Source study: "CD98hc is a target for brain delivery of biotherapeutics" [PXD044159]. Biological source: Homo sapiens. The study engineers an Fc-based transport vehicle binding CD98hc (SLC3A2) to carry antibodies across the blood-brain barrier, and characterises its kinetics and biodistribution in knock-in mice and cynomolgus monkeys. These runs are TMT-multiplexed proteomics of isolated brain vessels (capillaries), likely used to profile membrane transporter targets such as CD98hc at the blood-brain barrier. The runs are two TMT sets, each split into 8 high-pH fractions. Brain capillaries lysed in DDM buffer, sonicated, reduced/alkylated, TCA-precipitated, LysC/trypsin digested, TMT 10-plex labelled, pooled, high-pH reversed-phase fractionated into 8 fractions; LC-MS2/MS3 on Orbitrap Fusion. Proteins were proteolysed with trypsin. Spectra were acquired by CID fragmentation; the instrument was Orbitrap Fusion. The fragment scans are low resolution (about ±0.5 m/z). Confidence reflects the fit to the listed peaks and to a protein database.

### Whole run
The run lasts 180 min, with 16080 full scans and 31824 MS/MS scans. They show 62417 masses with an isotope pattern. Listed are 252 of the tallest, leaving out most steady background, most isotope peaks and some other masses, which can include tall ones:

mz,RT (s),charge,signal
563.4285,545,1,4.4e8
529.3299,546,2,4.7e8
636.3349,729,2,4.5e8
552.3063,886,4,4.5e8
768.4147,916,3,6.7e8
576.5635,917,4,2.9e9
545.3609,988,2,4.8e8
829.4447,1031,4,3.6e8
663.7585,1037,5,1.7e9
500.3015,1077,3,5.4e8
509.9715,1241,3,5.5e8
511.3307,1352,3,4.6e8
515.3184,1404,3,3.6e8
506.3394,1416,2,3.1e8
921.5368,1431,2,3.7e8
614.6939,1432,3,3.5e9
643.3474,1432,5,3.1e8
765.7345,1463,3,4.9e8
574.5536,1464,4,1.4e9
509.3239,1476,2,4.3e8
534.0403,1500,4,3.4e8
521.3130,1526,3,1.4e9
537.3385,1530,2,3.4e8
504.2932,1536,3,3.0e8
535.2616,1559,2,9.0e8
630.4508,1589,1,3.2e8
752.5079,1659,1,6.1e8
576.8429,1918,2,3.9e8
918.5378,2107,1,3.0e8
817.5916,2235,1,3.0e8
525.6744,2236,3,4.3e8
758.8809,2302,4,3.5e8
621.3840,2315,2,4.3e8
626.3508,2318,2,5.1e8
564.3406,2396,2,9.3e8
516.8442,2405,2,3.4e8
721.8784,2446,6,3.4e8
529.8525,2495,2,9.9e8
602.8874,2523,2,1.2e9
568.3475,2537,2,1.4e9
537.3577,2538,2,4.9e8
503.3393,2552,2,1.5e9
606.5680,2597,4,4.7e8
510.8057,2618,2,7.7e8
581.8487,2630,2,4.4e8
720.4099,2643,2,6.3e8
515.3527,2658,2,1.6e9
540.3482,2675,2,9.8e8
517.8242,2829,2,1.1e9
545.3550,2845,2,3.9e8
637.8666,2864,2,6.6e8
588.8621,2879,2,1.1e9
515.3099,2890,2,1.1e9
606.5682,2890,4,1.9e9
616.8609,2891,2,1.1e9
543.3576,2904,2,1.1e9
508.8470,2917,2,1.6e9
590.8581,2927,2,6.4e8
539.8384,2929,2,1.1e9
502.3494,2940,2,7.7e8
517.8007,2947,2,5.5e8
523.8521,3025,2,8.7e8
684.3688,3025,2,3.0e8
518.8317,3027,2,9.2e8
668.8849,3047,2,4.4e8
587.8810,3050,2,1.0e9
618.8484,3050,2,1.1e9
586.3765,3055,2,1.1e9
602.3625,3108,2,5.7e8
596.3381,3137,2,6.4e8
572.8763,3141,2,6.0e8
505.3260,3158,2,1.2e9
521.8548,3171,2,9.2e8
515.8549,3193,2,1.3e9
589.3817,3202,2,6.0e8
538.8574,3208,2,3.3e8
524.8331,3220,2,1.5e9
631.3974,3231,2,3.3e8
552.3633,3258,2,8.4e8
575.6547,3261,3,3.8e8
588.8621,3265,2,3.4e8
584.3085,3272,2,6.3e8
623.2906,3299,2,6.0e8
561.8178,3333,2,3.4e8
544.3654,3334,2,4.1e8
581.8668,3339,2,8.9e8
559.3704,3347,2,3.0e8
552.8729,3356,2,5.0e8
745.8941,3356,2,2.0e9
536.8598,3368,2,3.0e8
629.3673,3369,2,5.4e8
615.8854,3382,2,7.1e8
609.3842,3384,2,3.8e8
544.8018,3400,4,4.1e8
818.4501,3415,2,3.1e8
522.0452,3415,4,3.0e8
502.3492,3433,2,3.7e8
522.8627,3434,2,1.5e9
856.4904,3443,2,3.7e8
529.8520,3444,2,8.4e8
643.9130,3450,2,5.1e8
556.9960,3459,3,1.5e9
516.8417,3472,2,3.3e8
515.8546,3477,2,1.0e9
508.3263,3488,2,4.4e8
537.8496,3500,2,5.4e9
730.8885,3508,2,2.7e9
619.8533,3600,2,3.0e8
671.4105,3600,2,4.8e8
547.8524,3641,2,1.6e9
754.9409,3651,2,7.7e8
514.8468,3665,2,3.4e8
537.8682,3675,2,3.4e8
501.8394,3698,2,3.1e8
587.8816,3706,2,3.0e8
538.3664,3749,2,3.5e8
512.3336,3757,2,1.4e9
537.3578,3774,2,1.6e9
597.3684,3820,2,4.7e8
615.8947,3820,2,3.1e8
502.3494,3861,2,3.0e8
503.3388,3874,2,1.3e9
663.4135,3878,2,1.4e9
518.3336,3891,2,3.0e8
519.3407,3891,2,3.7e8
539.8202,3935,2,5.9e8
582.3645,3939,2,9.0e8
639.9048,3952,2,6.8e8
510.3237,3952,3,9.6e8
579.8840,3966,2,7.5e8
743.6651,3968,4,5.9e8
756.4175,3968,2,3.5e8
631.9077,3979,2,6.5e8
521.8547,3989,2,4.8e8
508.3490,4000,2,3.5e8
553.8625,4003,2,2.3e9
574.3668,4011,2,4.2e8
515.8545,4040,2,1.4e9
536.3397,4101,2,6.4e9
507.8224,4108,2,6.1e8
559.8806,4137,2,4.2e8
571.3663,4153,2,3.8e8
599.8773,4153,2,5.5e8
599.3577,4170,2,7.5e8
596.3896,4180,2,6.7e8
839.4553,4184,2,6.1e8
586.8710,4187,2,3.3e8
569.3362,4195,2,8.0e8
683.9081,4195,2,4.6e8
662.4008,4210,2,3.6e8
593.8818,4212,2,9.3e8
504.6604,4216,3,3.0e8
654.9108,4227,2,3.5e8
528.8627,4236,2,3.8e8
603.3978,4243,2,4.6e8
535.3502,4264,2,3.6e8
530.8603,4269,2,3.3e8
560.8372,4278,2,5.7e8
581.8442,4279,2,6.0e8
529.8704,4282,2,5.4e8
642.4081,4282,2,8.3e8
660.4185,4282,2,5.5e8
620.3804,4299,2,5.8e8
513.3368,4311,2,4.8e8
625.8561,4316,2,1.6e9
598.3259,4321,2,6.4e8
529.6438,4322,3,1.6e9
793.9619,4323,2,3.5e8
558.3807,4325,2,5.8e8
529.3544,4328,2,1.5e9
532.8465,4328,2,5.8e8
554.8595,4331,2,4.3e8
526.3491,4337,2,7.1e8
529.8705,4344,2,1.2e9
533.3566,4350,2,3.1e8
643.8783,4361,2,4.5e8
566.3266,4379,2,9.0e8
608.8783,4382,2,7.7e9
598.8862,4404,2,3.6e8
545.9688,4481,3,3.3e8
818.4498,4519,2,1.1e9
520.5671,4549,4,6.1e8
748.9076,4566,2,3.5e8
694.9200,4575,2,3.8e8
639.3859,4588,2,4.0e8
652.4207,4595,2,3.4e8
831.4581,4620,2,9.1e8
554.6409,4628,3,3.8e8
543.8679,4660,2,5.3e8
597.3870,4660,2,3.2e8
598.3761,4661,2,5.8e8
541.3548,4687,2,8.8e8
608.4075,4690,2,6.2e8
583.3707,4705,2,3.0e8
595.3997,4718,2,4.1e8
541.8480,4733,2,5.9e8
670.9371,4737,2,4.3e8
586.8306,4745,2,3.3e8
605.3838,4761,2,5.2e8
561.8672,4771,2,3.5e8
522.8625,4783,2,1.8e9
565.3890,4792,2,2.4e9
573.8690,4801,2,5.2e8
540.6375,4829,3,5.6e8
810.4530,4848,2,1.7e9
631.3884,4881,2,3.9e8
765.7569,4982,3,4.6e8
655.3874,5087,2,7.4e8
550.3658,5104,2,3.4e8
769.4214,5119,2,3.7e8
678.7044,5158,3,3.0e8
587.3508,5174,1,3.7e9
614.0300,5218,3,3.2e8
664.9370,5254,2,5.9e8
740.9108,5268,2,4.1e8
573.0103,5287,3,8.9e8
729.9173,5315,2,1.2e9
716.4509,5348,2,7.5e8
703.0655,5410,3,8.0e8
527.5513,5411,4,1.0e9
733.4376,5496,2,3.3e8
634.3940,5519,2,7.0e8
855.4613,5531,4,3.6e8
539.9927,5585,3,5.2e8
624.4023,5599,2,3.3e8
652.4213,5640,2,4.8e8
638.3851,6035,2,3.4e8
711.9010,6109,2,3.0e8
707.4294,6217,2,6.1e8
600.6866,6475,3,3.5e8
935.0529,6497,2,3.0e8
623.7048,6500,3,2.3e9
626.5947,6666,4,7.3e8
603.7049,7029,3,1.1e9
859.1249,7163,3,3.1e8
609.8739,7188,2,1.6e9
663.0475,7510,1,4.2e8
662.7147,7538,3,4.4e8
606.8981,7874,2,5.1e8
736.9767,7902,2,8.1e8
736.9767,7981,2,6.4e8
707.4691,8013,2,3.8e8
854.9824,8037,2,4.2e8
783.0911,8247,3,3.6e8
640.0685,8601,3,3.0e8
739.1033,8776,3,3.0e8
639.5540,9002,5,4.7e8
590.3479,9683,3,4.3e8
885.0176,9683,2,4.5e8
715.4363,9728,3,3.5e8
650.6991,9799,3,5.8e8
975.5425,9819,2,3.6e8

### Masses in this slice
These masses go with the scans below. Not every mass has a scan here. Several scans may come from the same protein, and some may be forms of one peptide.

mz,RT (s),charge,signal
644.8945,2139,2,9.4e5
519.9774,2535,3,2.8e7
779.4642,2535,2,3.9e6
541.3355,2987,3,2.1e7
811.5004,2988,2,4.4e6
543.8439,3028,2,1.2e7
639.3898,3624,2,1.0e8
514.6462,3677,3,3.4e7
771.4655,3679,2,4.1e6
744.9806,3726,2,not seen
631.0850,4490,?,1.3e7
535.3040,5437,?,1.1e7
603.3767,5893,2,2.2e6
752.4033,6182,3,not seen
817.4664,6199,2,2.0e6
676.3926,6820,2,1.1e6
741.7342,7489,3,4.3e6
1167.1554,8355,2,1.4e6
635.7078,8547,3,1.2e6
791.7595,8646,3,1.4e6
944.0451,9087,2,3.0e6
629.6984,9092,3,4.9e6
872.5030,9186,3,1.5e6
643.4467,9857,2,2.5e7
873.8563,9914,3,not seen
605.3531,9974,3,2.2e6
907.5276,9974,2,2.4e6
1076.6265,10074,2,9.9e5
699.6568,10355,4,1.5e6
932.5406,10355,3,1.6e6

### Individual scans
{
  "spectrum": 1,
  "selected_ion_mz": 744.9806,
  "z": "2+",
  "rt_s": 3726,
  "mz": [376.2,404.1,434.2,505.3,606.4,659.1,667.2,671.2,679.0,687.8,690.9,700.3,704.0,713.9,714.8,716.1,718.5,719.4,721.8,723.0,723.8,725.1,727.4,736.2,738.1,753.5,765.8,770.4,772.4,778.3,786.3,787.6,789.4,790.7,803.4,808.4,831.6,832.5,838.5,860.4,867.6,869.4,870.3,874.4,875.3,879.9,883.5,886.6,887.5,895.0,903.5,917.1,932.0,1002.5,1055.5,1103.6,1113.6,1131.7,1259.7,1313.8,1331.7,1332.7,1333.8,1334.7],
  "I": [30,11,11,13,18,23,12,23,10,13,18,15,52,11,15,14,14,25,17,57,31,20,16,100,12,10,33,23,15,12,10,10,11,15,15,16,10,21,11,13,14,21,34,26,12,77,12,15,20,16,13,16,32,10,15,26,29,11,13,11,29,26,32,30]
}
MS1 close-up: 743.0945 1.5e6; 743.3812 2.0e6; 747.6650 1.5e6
Annotation: 376.2 y1 +K[TMT6plex], 505.3 y2 +E, 606.4 y3 +T, 719.4 y4 +L, 832.5 y5 +L, 903.5 y6 +A, 1002.5 y7 +V, 1103.6 y8 +T, 770.4 b5, 883.5 b6 +L, 1113.6 b8 +TE, 753.5 b5-NH3, 736.2 precursor-H2O++
Plausible peptides:
1) [TMT6plex]-RTVALLTEK[TMT6plex] (0.99)
Source protein: Mitochondrial inner membrane m-AAA protease component AFG3L2 (AFG3L2, Q9Y4W6)

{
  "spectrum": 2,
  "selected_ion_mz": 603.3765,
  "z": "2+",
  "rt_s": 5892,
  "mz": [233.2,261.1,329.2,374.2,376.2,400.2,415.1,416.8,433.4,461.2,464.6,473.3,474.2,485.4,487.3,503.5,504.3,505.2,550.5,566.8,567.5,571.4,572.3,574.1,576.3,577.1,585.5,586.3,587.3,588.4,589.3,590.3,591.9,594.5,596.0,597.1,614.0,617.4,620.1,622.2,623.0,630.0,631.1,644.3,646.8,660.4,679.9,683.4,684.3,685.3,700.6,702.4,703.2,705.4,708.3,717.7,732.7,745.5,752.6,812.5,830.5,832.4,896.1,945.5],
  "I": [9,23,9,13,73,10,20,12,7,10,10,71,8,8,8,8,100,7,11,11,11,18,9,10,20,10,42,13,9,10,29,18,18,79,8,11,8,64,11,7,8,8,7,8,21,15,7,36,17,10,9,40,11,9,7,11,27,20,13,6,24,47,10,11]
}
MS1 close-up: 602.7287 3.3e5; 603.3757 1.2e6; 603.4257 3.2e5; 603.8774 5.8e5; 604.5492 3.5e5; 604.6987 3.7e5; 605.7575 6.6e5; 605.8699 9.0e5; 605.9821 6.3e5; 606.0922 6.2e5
Annotation: 376.2 y1 +K[TMT6plex], 504.3 y2 +Q, 617.4 y3 +L, 745.5 y4 +Q, 832.4 y5 +S, 416.8 y5++, 945.5 y6 +L, 473.3 y6++, 261.1 b2 +FL, 374.2 b3 +L, 461.2 b4 +S, 589.3 b5 +Q, 702.4 b6 +L, 830.5 b7 +Q, 487.3 y2-NH3, 571.4 b5-H2O, 812.5 b7-H2O, 233.2 a2, 594.5 precursor-H2O++, 505.2 y2 isotope, 703.2 b6 isotope
Plausible peptides:
1) FLLSQLQK[TMT6plex] (0.99)
Source protein: 2'-5'-oligoadenylate synthase 2 (OAS2, P29728)

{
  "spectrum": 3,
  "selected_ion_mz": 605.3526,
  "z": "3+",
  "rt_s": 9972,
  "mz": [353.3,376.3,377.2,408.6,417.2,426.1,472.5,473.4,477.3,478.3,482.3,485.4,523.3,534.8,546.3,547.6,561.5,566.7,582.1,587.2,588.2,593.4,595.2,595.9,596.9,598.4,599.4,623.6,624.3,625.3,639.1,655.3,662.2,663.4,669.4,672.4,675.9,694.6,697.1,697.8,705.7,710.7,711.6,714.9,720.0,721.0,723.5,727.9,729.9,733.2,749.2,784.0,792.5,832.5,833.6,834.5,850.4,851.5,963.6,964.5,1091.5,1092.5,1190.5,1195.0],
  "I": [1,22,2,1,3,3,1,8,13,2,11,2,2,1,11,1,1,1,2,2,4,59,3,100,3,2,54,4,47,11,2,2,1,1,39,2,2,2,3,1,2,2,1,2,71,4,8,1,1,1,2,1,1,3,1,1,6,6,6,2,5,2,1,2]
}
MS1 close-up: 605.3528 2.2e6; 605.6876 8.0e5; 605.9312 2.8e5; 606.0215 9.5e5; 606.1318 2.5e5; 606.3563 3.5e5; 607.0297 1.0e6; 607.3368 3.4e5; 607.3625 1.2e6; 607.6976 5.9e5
Annotation: 376.3 y1 +K[TMT6plex], 477.3 y2 +T, 624.3 y3 +F, 723.5 y4 +V, 850.4 b6, 963.6 b7 +I, 482.3 b7++, 1091.5 b8 +Q, 546.3 b8++, 595.9 b9++ +V, 669.4 b10++ +F, 720.0 b11++ +T, 832.5 b6-H2O, 473.4 b7-H2O++, 599.4 precursor-H2O+++, 377.2 y1 isotope, 478.3 y2 isotope, 625.3 y3 isotope, 833.6 b6-H2O isotope, 1092.5 b8 isotope
Plausible peptides:
1) [TMT6plex]-SLDGFTIQVFTK[TMT6plex] (0.99)
Source protein: 2'-5'-oligoadenylate synthase 2 (OAS2, P29728)

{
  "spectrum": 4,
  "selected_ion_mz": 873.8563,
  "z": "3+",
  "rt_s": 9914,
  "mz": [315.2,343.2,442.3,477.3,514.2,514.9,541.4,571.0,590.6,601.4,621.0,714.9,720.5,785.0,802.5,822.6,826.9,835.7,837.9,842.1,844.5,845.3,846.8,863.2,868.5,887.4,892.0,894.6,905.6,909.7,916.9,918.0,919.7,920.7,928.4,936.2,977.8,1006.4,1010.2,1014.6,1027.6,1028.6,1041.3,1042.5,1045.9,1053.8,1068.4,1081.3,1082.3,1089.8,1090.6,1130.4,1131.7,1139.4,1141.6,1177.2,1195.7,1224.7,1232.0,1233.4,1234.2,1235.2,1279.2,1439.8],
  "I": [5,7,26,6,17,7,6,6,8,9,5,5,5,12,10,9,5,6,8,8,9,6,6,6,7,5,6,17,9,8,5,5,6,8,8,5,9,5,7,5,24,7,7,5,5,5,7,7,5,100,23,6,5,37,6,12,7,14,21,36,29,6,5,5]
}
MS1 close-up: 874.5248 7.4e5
Annotation: 601.4 y4, 928.4 y7 +NGR, 1439.8 y12, 720.5 y12++, 863.2 y15++ +GEV, 1089.8 y19++, 1139.4 y20++ +V, 343.2 b1 +[TMT6plex]-I, 442.3 b2 +V, 1010.2 b17++, 1224.7 y10-NH3, 894.6 b15-H2O++, 315.2 a1
Plausible peptides:
1) [TMT6plex]-IVPLENGEVVVSLINGRPGAK[TMT6plex] (0.99)
Source protein: Laminin subunit alpha-3 (LAMA3, Q16787)

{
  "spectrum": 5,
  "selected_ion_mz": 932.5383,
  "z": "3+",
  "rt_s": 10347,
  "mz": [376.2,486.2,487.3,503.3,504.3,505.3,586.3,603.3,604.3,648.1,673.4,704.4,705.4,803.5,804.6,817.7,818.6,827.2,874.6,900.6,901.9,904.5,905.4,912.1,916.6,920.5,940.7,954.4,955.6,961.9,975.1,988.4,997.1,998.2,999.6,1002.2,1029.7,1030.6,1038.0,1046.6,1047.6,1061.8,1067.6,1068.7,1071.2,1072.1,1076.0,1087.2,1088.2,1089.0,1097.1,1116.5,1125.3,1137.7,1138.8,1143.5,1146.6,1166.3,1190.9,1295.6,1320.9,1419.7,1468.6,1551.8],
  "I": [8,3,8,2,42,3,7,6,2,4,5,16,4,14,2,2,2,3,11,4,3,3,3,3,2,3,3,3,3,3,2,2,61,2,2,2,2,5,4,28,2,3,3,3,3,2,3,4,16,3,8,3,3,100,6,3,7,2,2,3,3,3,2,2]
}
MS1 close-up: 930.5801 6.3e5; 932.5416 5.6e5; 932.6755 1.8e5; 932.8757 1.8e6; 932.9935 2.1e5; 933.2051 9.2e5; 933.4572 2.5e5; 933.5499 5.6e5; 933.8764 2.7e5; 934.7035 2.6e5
Annotation: 376.2 y1 +K[TMT6plex], 504.3 y2 +Q, 603.3 y3 +V, 704.4 y4 +T, 803.5 y5 +V, 916.6 y6 +I, 1030.6 y7 +N, 586.3 b3 +[TMT6plex]-QEV, 673.4 b4 +S, 954.4 b7 +PAL, 1068.7 b8 +N, 1551.8 b12, 997.1 b16++, 1046.6 b17++ +V, 874.6 b14-H2O++, 1088.2 b18-H2O++, 1137.7 b19-H2O++, 505.3 y2 isotope, 604.3 y3 isotope, 705.4 y4 isotope, 804.6 y5 isotope
Plausible peptides:
1) [TMT6plex]-QEVSPALNNLQQTLNIVTVQK[TMT6plex] (0.99)
Source protein: Laminin subunit alpha-3 (LAMA3, Q16787)

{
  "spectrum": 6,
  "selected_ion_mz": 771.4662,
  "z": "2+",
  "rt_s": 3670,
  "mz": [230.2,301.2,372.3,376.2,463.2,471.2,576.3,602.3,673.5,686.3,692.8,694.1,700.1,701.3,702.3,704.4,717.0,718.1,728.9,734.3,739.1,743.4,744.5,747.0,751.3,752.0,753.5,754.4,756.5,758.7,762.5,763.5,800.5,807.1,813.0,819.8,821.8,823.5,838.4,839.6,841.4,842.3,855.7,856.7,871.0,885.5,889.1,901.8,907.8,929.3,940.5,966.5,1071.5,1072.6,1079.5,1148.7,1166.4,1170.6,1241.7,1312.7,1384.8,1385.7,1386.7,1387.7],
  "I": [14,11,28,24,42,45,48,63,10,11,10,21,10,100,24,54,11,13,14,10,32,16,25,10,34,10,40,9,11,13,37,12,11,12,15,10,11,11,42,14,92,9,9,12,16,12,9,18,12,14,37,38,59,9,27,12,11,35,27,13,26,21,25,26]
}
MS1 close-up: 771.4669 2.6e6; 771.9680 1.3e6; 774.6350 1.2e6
Annotation: 376.2 y1 +K[TMT6plex], 463.2 y2 +S, 576.3 y3 +L, 704.4 y4 +Q, 841.4 y5 +H, 940.5 y6 +V, 1071.5 y7 +M, 1170.6 y8 +V, 1241.7 y9 +A, 301.2 b1 +[TMT6plex]-A, 372.3 b2 +A, 471.2 b3 +V, 602.3 b4 +M, 701.3 b5 +V, 838.4 b6 +H, 966.5 b7 +Q, 1079.5 b8 +L, 823.5 y5-H2O, 1148.7 b9-H2O, 762.5 precursor-H2O++, 702.3 b5 isotope, 839.6 b6 isotope, 842.3 y5 isotope, 1072.6 y7 isotope
Plausible peptides:
1) [TMT6plex]-AAVMVHQLSK[TMT6plex] (0.99)
Source protein: Catenin beta-1 (CTNNB1, P35222)

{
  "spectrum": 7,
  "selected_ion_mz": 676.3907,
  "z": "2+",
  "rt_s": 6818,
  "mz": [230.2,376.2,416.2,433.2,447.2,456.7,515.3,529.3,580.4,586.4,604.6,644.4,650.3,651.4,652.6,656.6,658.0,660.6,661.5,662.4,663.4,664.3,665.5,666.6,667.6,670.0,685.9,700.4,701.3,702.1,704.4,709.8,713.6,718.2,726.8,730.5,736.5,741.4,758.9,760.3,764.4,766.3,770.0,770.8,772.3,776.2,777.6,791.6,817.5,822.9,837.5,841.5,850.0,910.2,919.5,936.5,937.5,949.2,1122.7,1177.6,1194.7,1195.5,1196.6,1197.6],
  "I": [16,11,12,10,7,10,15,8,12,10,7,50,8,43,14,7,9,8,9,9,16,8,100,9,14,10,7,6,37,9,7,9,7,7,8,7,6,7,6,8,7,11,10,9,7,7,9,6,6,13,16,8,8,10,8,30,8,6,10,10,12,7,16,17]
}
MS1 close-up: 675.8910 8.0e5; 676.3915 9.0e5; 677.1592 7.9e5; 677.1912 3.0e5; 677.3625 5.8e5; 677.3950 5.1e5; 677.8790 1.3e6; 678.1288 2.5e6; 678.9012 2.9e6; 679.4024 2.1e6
Annotation: 376.2 y1 +K[TMT6plex], 433.2 y2 +G, 580.4 y3 +F, 651.4 y4 +A, 766.3 y5 +D, 837.5 y6 +A, 936.5 y7 +V, 416.2 b1 +[TMT6plex]-W, 515.3 b2 +V, 586.4 b3 +A, 701.3 b4 +D, 772.3 b5 +A, 667.6 precursor-H2O++, 652.6 y4 isotope, 937.5 y7 isotope
Plausible peptides:
1) [TMT6plex]-WVADAFGK[TMT6plex] (0.99)
Source protein: H(+)/Cl(-) exchange transporter 4 (CLCN4, P51793)

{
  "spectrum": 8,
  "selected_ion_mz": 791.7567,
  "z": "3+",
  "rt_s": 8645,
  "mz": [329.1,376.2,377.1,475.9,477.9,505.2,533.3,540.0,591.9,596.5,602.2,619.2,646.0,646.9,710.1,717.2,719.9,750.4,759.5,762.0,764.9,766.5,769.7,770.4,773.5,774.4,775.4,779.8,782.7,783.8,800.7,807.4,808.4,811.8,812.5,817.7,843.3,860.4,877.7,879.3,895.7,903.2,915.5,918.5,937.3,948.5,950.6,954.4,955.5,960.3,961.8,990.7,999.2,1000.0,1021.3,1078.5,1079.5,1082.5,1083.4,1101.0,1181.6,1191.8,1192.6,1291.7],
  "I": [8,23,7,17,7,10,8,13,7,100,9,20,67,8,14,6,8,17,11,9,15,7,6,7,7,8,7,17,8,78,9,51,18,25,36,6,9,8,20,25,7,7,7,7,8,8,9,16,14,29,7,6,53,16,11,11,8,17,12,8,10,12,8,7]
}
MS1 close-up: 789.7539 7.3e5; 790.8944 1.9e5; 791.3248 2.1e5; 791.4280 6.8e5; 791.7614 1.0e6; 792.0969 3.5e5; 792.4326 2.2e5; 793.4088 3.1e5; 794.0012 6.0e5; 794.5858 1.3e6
Annotation: 376.2 y1 +K[TMT6plex], 505.2 y2 +E, 619.2 y3 +N, 750.4 y4 +M, 807.4 y5 +G, 954.4 y6 +F, 477.9 y6++, 1082.5 y7 +Q, 1181.6 y8 +V, 329.1 b1 +[TMT6plex]-V, 879.3 b6, 596.5 b9++ +AQ[Deamidated]I, 1291.7 b10 +V, 646.0 b10++, 783.8 b12++ +QF, 812.5 b13++ +G, 999.2 b16++ +MNE, 937.3 y6-NH3, 377.1 y1 isotope, 808.4 y5 isotope, 1083.4 y7 isotope
Plausible peptides:
1) [TMT6plex]-VTQSAYAQ[Deamidated]IVQFGMNEK[TMT6plex] (0.55)
2) [TMT6plex]-VTQSAYAQIVQ[Deamidated]FGMNEK[TMT6plex] (0.30)
3) [TMT6plex]-VTQSAYAQIVQFGMNEK[TMT6plex] via the M+1 peak (0.05)
Source protein: Mitochondrial inner membrane m-AAA protease component AFG3L2 (AFG3L2, Q9Y4W6)

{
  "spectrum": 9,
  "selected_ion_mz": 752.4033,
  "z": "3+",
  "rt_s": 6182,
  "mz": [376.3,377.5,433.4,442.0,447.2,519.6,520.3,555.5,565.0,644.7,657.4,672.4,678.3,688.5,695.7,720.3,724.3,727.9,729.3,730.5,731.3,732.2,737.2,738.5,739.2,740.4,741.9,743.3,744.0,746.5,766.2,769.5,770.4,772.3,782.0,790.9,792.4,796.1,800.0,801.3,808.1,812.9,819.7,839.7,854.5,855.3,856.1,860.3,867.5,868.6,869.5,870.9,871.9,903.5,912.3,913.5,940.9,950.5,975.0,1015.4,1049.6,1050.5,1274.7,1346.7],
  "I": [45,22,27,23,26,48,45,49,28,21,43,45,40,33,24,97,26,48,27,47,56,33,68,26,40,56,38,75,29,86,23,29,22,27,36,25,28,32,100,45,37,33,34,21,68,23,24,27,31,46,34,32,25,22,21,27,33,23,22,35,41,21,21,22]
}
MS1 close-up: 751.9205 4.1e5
Annotation: 376.3 y1 +K[TMT6plex], 433.4 y2 +G, 520.3 y3 +S, 657.4 y4 +H, 772.3 y5 +D, 1015.4 y7 +DQ, 565.0 y8++ +L, 724.3 y11++ +FTA, 737.2 b4, 678.3 b10++, 800.0 b12++ +QD, 868.6 b13++ +H, 940.9 b15++ +SG, 790.9 b12-H2O++, 912.3 b14++ or y14-H2O++, 746.5 precursor-H2O+++
Plausible peptides:
1) [TMT6plex]-AIWHAFTALDQDHSGK[TMT6plex] (0.99)
Source protein: Switch-associated protein 70 (SWAP70, Q9UH65)

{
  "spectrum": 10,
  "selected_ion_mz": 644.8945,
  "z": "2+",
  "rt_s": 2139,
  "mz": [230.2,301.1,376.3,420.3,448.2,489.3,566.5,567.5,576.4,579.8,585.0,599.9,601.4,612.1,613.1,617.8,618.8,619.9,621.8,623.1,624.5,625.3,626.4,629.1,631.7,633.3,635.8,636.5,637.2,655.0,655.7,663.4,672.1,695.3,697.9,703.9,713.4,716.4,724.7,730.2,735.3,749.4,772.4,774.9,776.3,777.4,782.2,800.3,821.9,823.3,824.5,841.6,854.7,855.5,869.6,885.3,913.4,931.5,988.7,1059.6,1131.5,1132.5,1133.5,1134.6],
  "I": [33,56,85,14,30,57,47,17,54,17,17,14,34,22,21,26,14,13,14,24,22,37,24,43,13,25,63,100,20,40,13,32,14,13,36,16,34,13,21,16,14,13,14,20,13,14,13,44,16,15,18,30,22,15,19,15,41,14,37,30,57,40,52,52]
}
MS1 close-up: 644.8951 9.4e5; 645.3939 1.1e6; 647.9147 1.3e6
Annotation: 376.3 y1 +K[TMT6plex], 489.3 y2 +L, 626.4 y3 +H, 713.4 y4 +S, 841.6 y5 +Q, 988.7 y6 +F, 301.1 b1 +[TMT6plex]-A, 448.2 b2 +F, 576.4 b3 +Q, 663.4 b4 +S, 800.3 b5 +H, 913.4 b6 +L, 824.5 y5-NH3, 420.3 a2, 772.4 a5, 635.8 precursor-H2O++
Plausible peptides:
1) [TMT6plex]-AFQSHLK[TMT6plex] (0.99)
Source protein: Synaptojanin-1 (SYNJ1, O43426)

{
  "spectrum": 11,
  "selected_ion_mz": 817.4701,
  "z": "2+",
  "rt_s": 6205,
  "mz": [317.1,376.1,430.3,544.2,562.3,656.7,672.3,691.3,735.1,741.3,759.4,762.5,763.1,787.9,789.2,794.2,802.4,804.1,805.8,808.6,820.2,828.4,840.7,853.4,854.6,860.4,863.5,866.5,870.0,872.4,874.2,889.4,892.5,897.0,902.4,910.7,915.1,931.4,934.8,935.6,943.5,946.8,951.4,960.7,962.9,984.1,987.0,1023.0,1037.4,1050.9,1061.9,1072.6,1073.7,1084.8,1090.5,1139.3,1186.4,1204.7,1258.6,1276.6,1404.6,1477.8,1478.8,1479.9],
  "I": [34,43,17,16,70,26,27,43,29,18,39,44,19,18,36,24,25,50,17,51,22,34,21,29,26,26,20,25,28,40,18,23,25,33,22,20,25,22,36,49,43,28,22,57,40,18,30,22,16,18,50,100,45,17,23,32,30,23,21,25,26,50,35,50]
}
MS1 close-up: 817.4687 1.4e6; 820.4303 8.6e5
Annotation: 376.1 y1 +K[TMT6plex], 562.3 y2 +W, 691.3 y3 +E, 762.5 y4 +A, 1090.5 y7 +QSL, 1204.7 y8 +N, 317.1 b1 +[TMT6plex]-S, 430.3 b2 +L, 544.2 b3 +N, 672.3 b4 +Q, 759.4 b5 +S, 872.4 b6 +L, 943.5 b7 +A, 1072.6 b8 +E, 1258.6 b9 +W, 741.3 b5-H2O, 808.6 precursor-H2O++, 1073.7 b8 isotope
Plausible peptides:
1) [TMT6plex]-SLNQSLAEWK[TMT6plex] (0.99)
Source protein: Sodium/potassium-transporting ATPase subunit beta-3 (ATP1B3, P54709)

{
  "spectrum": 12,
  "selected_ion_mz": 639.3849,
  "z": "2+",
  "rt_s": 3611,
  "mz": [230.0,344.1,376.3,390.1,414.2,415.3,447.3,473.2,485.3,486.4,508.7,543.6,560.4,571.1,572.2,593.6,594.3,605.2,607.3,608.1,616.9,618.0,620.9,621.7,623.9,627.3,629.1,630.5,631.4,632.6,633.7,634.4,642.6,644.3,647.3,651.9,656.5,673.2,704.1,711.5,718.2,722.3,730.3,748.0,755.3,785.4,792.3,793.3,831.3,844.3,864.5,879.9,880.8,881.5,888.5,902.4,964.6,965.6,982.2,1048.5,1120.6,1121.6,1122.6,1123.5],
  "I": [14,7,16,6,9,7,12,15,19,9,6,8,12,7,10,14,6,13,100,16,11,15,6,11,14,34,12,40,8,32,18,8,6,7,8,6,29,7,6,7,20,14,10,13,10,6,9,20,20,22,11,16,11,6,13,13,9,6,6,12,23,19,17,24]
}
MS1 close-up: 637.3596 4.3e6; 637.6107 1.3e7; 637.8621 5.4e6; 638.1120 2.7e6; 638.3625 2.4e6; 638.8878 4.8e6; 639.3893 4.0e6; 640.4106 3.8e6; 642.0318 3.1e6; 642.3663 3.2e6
Annotation: 376.3 y1 +K[TMT6plex], 447.3 y2 +A, 560.4 y3 +L, 673.2 y4 +L, 888.5 y6 +SQ, 390.1 b1 +[TMT6plex]-C[Carbamidomethyl], 605.2 b3 +SQ, 718.2 b4 +L, 831.3 b5 +L, 902.4 b6 +A, 630.5 precursor-H2O++
Plausible peptides:
1) [TMT6plex]-C[Carbamidomethyl]SQLLAK[TMT6plex] (0.70)
Source protein: Brefeldin A-inhibited guanine nucleotide-exchange protein 3 (ARFGEF3, Q5TH69), if the peptide is right

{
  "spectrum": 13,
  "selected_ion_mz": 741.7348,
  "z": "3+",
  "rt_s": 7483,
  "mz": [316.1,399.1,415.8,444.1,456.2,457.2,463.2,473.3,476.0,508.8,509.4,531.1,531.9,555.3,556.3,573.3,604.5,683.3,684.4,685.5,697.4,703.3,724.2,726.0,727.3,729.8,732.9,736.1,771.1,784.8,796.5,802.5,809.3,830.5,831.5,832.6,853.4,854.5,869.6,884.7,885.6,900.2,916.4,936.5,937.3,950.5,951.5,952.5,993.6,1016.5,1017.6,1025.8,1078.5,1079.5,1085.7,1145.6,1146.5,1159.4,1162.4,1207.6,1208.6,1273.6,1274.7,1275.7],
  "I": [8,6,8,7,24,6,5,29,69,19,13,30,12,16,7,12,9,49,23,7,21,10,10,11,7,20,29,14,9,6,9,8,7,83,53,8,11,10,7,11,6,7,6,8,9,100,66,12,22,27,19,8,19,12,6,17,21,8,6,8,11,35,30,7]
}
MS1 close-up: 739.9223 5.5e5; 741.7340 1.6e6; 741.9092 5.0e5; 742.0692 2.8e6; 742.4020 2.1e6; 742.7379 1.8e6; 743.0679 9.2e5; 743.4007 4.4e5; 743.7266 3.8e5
Annotation: 399.1 y3 +SHR, 456.2 y4 +G, 555.3 y5 +V, 683.3 y6 +Q, 796.5 y7 +L, 853.4 y8 +G, 950.5 y9 +P, 476.0 y9++, 1078.5 y10 +Q, 1207.6 y11 +E, 604.5 y11++, 697.4 y12++ +W, 473.3 b3 +[TMT6plex]-GSV, 830.5 b6 +PLF, 415.8 b6++, 1145.6 b8 +WE, 573.3 b8++, 1273.6 b9 +Q, 884.7 b14++, 916.4 y16-H2O++, 802.5 a6, 771.1 b12++ or y13++, 736.1 precursor-H2O+++, 457.2 y4 isotope, 556.3 y5 isotope, 684.4 y6 isotope, 831.5 b6 isotope, 951.5 y9 isotope, 1079.5 y10 isotope, 1274.7 b9 isotope
Plausible peptides:
1) [TMT6plex]-GSVPLFWEQPGLQVGSHR (0.99)
Source protein: Synaptojanin-1 (SYNJ1, O43426)

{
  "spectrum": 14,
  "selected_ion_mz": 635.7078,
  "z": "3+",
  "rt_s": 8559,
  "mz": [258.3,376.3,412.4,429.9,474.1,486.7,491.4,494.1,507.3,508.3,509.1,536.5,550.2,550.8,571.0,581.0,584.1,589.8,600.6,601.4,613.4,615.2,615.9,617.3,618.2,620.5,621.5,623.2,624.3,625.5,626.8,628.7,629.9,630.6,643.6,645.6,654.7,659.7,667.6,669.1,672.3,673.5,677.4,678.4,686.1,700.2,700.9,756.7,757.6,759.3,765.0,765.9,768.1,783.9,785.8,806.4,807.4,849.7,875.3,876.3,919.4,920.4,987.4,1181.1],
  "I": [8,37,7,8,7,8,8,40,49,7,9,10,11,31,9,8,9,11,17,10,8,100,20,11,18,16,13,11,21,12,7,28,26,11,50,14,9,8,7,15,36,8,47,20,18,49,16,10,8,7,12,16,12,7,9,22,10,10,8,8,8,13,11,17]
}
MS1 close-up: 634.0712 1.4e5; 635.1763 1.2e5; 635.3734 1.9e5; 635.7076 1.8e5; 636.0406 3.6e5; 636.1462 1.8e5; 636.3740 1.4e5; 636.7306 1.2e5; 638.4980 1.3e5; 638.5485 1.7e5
Annotation: 376.3 y1 +K[TMT6plex], 507.3 y2 +M, 620.5 y3 +L, 677.4 y4 +G, 806.4 y5 +E, 919.4 y6 +L, 258.3 b2++ +[TMT6plex]-RE, 759.3 b4 +LM, 429.9 b5++ +V, 494.1 b6++ +Q, 615.2 b8++ +LE, 643.6 b9++ +G, 700.2 b10++ +L, 765.9 b11++ +M, 508.3 y2 isotope, 678.4 y4 isotope, 807.4 y5 isotope
Plausible peptides:
1) [TMT6plex]-RELMVQLEGLMK[TMT6plex] (0.99)
Source protein: Dystrobrevin alpha (DTNA, Q9Y4J8)

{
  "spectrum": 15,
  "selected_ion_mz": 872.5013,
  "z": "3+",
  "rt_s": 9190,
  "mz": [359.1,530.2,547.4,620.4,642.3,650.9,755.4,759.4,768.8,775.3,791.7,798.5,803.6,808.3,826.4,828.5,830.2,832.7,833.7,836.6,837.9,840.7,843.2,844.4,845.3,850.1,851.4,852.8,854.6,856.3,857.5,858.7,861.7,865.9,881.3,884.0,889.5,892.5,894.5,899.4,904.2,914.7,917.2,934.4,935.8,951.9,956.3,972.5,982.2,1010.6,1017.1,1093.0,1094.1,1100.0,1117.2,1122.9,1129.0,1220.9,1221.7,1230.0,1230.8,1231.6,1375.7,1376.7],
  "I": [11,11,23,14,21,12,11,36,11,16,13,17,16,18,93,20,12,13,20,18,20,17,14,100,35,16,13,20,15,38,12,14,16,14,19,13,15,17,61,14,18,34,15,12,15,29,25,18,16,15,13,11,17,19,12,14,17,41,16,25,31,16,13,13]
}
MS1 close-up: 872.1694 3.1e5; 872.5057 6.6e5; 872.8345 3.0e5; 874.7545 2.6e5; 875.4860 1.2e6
Annotation: 1375.7 y12, 1093.0 y19++, 1129.0 y20++ +A, 359.1 b1 +[TMT6plex]-E, 642.3 b4 +AVL, 755.4 b5 +I, 620.4 b9++, 775.3 b12++ +PIV, 892.5 b14++ +YA, 956.3 b15++ +Q, 1220.9 b20++, 828.5 a6, 856.3 b13++ or b6, 1376.7 y12 isotope
Plausible peptides:
1) [TMT6plex]-EAVLITLNRPIVYAQPVAFDR via the M+1 peak (0.95)
Source protein: Bridge-like lipid transfer protein family member 1 (BLTP1, Q2LD37)

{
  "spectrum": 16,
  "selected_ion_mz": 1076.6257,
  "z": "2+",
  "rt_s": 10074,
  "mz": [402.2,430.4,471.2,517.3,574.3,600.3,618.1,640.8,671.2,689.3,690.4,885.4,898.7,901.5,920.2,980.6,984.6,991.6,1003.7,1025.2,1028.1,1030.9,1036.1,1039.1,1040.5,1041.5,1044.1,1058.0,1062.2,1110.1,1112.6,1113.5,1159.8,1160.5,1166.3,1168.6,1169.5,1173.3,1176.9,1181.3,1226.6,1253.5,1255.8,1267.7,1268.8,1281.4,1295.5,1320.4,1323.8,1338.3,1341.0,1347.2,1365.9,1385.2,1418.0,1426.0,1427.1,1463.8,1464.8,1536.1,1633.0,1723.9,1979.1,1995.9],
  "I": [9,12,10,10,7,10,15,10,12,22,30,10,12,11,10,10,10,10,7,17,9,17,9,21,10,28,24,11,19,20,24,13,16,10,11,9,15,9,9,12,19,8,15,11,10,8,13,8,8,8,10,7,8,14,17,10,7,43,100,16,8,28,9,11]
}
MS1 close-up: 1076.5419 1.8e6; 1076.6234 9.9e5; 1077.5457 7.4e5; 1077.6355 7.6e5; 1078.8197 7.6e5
Annotation: 1040.5 y9, 1168.6 y10 +Q, 1267.7 y11 +V, 1463.8 y13 +PV, 430.4 b2 +[TMT6plex]-SL, 517.3 b3 +S, 689.3 b5 +TA, 885.4 b7 +PV, 984.6 b8 +V, 1112.6 b9 +Q, 600.3 b4-H2O, 402.2 a2, 1113.5 b9 isotope, 1268.8 y11 isotope
Plausible peptides:
1) [TMT6plex]-SLSTAPVVQPLSIQDLVR (0.90)
Source protein: Brefeldin A-inhibited guanine nucleotide-exchange protein 3 (ARFGEF3, Q5TH69)

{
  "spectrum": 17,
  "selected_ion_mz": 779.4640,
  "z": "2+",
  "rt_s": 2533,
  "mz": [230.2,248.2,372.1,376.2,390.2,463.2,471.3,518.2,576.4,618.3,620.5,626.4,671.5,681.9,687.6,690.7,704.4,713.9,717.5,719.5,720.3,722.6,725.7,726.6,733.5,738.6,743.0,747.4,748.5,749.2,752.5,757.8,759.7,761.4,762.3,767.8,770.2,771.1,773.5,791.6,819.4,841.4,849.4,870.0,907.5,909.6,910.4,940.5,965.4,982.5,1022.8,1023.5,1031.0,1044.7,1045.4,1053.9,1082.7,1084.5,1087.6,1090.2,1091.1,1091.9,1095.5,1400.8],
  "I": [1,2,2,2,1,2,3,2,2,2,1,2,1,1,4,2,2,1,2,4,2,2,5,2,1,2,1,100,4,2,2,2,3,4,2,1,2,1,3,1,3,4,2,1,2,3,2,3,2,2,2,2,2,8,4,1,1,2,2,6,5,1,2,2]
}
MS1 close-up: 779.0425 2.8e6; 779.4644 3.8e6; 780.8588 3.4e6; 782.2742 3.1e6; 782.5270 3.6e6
Against scan 6, this peptide measures about 16.00 Da heavier. The peaks in common include that scan's b3, y1, y2, y3, y4, y5 and y6. Shifted by that mass: that scan's b7 to 982.5.
Annotation: 376.2 y1 +K[TMT6plex], 463.2 y2 +S, 576.4 y3 +L, 704.4 y4 +Q, 841.4 y5 +H, 940.5 y6 +V, 471.3 b3 +[TMT6plex]-AAV, 982.5 b7, 965.4 b7-NH3
Plausible peptides:
1) [TMT6plex]-AAVM[Oxidation]VHQLSK[TMT6plex] (0.90)
Source protein: Catenin beta-1 (CTNNB1, P35222)

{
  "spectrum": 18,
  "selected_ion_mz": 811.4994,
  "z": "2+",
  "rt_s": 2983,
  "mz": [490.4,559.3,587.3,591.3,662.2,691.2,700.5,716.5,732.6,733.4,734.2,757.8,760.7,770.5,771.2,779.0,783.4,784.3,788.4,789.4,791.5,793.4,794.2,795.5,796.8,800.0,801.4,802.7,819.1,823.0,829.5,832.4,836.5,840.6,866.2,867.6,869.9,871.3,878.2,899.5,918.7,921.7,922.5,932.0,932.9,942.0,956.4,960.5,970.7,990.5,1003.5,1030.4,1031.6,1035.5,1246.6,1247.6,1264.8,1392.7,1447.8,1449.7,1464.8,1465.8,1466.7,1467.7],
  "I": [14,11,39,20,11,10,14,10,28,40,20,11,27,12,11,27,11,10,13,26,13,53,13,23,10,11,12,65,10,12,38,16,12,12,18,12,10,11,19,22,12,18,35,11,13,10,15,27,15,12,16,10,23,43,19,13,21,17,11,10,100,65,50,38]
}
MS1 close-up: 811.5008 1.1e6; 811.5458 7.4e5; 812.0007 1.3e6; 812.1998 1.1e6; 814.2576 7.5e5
Annotation: 490.4 y2 +NK[TMT6plex], 591.3 y3 +T, 793.4 y5 +MA, 922.5 y6 +E, 1035.5 y7 +L, 587.3 b1 +[TMT6plex]-K[TMT6plex], 700.5 b2 +L, 829.5 b3 +E, 960.5 b4 +M, 1031.6 b5 +A, 1246.6 b7 +TN, 559.3 a1, 801.4 a3, 802.7 precursor-H2O++, 794.2 y5 isotope, 1247.6 b7 isotope
Plausible peptides:
1) [TMT6plex]-K[TMT6plex]LEMATNK[TMT6plex] (0.99)
Source protein: Switch-associated protein 70 (SWAP70, Q9UH65)

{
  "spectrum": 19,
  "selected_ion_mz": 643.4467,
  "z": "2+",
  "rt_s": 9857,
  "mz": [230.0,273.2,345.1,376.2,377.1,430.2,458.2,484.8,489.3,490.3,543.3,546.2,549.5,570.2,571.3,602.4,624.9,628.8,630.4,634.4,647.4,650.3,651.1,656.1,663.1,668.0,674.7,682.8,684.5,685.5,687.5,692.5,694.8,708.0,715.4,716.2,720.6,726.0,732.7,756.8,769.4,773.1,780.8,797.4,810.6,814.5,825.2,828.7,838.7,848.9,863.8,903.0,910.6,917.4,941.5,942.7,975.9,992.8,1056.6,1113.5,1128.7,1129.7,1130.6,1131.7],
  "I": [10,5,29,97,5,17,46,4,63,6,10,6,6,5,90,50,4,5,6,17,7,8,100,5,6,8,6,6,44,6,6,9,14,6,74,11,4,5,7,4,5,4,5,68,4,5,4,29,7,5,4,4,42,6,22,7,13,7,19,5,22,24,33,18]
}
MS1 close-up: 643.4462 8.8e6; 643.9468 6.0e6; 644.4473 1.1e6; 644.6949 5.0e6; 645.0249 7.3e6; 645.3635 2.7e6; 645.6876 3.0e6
Annotation: 376.2 y1 +K[TMT6plex], 489.3 y2 +I, 602.4 y3 +L, 715.4 y4 +L, 828.7 y5 +I, 941.5 y6 +L, 345.1 b1 +[TMT6plex]-D, 458.2 b2 +L, 571.3 b3 +I, 684.5 b4 +L, 797.4 b5 +L, 910.6 b6 +I, 430.2 a2, 543.3 a3, 769.4 a5, 634.4 precursor-H2O++, 377.1 y1 isotope, 490.3 y2 isotope, 685.5 b4 isotope, 942.7 y6 isotope
Plausible peptides:
1) [TMT6plex]-DLILLIK[TMT6plex] (0.85)
2) [TMT6plex]-DILLILK[TMT6plex] (0.05)
3) [TMT6plex]-DLLLLLK[TMT6plex] (0.05)
Source protein: 2'-5'-oligoadenylate synthase 2 (OAS2, P29728) (or a close relative)

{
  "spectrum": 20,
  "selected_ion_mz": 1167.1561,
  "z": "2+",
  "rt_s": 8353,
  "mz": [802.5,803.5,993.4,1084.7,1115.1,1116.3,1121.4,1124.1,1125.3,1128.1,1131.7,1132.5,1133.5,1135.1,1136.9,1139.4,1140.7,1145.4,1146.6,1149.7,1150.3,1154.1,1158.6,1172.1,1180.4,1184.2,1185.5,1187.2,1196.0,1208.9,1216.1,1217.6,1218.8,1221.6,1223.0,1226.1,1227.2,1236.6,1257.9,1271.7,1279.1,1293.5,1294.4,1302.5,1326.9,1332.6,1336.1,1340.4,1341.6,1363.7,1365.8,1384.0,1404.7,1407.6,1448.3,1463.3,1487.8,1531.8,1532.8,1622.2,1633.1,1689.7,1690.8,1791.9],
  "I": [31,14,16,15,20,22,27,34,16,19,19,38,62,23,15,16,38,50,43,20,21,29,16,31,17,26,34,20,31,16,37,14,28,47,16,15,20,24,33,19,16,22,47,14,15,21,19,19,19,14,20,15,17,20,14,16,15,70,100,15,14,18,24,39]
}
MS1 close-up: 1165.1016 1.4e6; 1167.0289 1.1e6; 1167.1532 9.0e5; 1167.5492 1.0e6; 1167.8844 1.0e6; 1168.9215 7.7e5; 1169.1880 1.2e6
Annotation: 1363.7 y12, 1531.8 y14 +PA, 1633.1 y15 +T, 1689.7 y16 +G, 802.5 b6, 1341.6 b12, 803.5 b6 isotope, 1690.8 y16 isotope
Plausible peptides:
1) [TMT6plex]-VTITGTPAATQAAQYLITQR (0.75)
Source protein: RNA-binding protein Nova-1 (NOVA1, P51513), if the peptide is right

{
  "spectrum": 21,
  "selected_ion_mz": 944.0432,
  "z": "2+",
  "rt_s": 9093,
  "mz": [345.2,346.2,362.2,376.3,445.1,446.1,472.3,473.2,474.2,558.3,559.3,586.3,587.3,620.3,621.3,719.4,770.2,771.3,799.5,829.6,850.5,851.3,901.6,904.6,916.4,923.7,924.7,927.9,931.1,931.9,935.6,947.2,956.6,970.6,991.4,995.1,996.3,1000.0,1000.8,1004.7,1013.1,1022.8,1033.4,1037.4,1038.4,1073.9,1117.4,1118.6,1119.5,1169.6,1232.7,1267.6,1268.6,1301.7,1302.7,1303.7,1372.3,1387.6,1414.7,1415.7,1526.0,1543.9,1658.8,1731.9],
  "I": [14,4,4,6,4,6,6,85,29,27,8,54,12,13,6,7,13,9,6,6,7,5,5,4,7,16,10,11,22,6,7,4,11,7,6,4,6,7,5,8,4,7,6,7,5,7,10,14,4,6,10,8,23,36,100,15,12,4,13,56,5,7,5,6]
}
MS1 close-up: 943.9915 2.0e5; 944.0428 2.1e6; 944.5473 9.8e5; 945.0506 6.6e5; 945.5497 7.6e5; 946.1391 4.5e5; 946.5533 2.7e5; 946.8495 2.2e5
Annotation: 376.3 y1 +K[TMT6plex], 620.3 y3 +FP, 719.4 y4 +V, 850.5 y5 +M, 1301.7 y10, 345.2 b1 +[TMT6plex]-D, 586.3 b3 +QI, 770.2 b5 +PS, 1037.4 b8 +PGL, 1267.6 b10 +MV, 1526.0 y12-NH3, 445.1 a2, 558.3 a3, 473.2 y2 or b2, 1414.7 y11 or b11, 587.3 b3 isotope, 621.3 y3 isotope, 1038.4 b8 isotope
Plausible peptides:
1) [TMT6plex]-DQIPSPGLMVFPK[TMT6plex] (0.99)
Source protein: Sodium/potassium-transporting ATPase subunit beta-3 (ATP1B3, P54709)

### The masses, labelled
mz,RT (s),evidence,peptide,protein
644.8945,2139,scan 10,[TMT6plex]-AFQSHLK[TMT6plex],SYNJ1
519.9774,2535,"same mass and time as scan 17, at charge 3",[TMT6plex]-AAVM[Oxidation]VHQLSK[TMT6plex],CTNNB1
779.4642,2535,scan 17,[TMT6plex]-AAVM[Oxidation]VHQLSK[TMT6plex],CTNNB1
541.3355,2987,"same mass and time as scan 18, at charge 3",[TMT6plex]-K[TMT6plex]LEMATNK[TMT6plex],SWAP70
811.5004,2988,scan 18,[TMT6plex]-K[TMT6plex]LEMATNK[TMT6plex],SWAP70
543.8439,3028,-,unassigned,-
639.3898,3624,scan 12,[TMT6plex]-C[Carbamidomethyl]SQLLAK[TMT6plex] (uncertain),"ARFGEF3, if the peptide is right"
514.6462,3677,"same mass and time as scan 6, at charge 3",[TMT6plex]-AAVMVHQLSK[TMT6plex],CTNNB1
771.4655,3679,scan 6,[TMT6plex]-AAVMVHQLSK[TMT6plex],CTNNB1
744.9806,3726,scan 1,[TMT6plex]-RTVALLTEK[TMT6plex],AFG3L2
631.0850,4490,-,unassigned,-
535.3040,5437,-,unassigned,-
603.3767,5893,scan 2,FLLSQLQK[TMT6plex],OAS2
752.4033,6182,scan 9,[TMT6plex]-AIWHAFTALDQDHSGK[TMT6plex],SWAP70
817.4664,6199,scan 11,[TMT6plex]-SLNQSLAEWK[TMT6plex],ATP1B3
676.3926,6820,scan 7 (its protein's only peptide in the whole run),[TMT6plex]-WVADAFGK[TMT6plex],CLCN4 (rests on one peptide)
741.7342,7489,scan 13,[TMT6plex]-GSVPLFWEQPGLQVGSHR,SYNJ1
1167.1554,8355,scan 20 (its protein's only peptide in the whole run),[TMT6plex]-VTITGTPAATQAAQYLITQR (uncertain),"NOVA1, if the peptide is right (rests on one peptide)"
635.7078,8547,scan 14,[TMT6plex]-RELMVQLEGLMK[TMT6plex],DTNA
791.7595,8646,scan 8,[TMT6plex]-VTQSAYAQ[Deamidated]IVQFGMNEK[TMT6plex] (modification uncertain),AFG3L2
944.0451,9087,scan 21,[TMT6plex]-DQIPSPGLMVFPK[TMT6plex],ATP1B3
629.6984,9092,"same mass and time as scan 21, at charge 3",[TMT6plex]-DQIPSPGLMVFPK[TMT6plex],ATP1B3
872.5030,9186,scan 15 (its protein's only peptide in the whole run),[TMT6plex]-EAVLITLNRPIVYAQPVAFDR via the M+1 peak,BLTP1 (rests on one peptide)
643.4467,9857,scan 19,[TMT6plex]-DLILLIK[TMT6plex],OAS2 (or a close relative)
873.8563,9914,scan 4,[TMT6plex]-IVPLENGEVVVSLINGRPGAK[TMT6plex],LAMA3
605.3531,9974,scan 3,[TMT6plex]-SLDGFTIQVFTK[TMT6plex],OAS2
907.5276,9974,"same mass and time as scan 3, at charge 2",[TMT6plex]-SLDGFTIQVFTK[TMT6plex],OAS2
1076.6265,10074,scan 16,[TMT6plex]-SLSTAPVVQPLSIQDLVR,ARFGEF3
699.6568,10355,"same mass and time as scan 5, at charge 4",[TMT6plex]-QEVSPALNNLQQTLNIVTVQK[TMT6plex],LAMA3
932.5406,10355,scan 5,[TMT6plex]-QEVSPALNNLQQTLNIVTVQK[TMT6plex],LAMA3

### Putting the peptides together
- Scans 1 and 8: 2 peptides of Mitochondrial inner membrane m-AAA protease component AFG3L2 (AFG3L2, Q9Y4W6). These scans cover residues 653-669 and 711-719 of its 797 residues.
- Scans 2, 3 and 19: 3 peptides of 2'-5'-oligoadenylate synthase 2 (OAS2, P29728). These scans cover residues 123-134, 198-204 and 623-630 of its 719 residues. 1 of the peptides could also come from a close relative.
- Scans 4 and 5: 2 peptides of Laminin subunit alpha-3 (LAMA3, Q16787). These scans cover residues 221-241 and 2239-2259 of its 3333 residues.
- Scans 9 and 18: 2 peptides of Switch-associated protein 70 (SWAP70, Q9UH65). These scans cover residues 11-26 and 523-530 of its 585 residues.
- Scans 10 and 13: 2 peptides of Synaptojanin-1 (SYNJ1, O43426). These scans cover residues 251-268 and 314-320 of its 1573 residues.
- Scans 11 and 21: 2 peptides of Sodium/potassium-transporting ATPase subunit beta-3 (ATP1B3, P54709). These scans cover residues 8-17 and 74-86 of its 279 residues.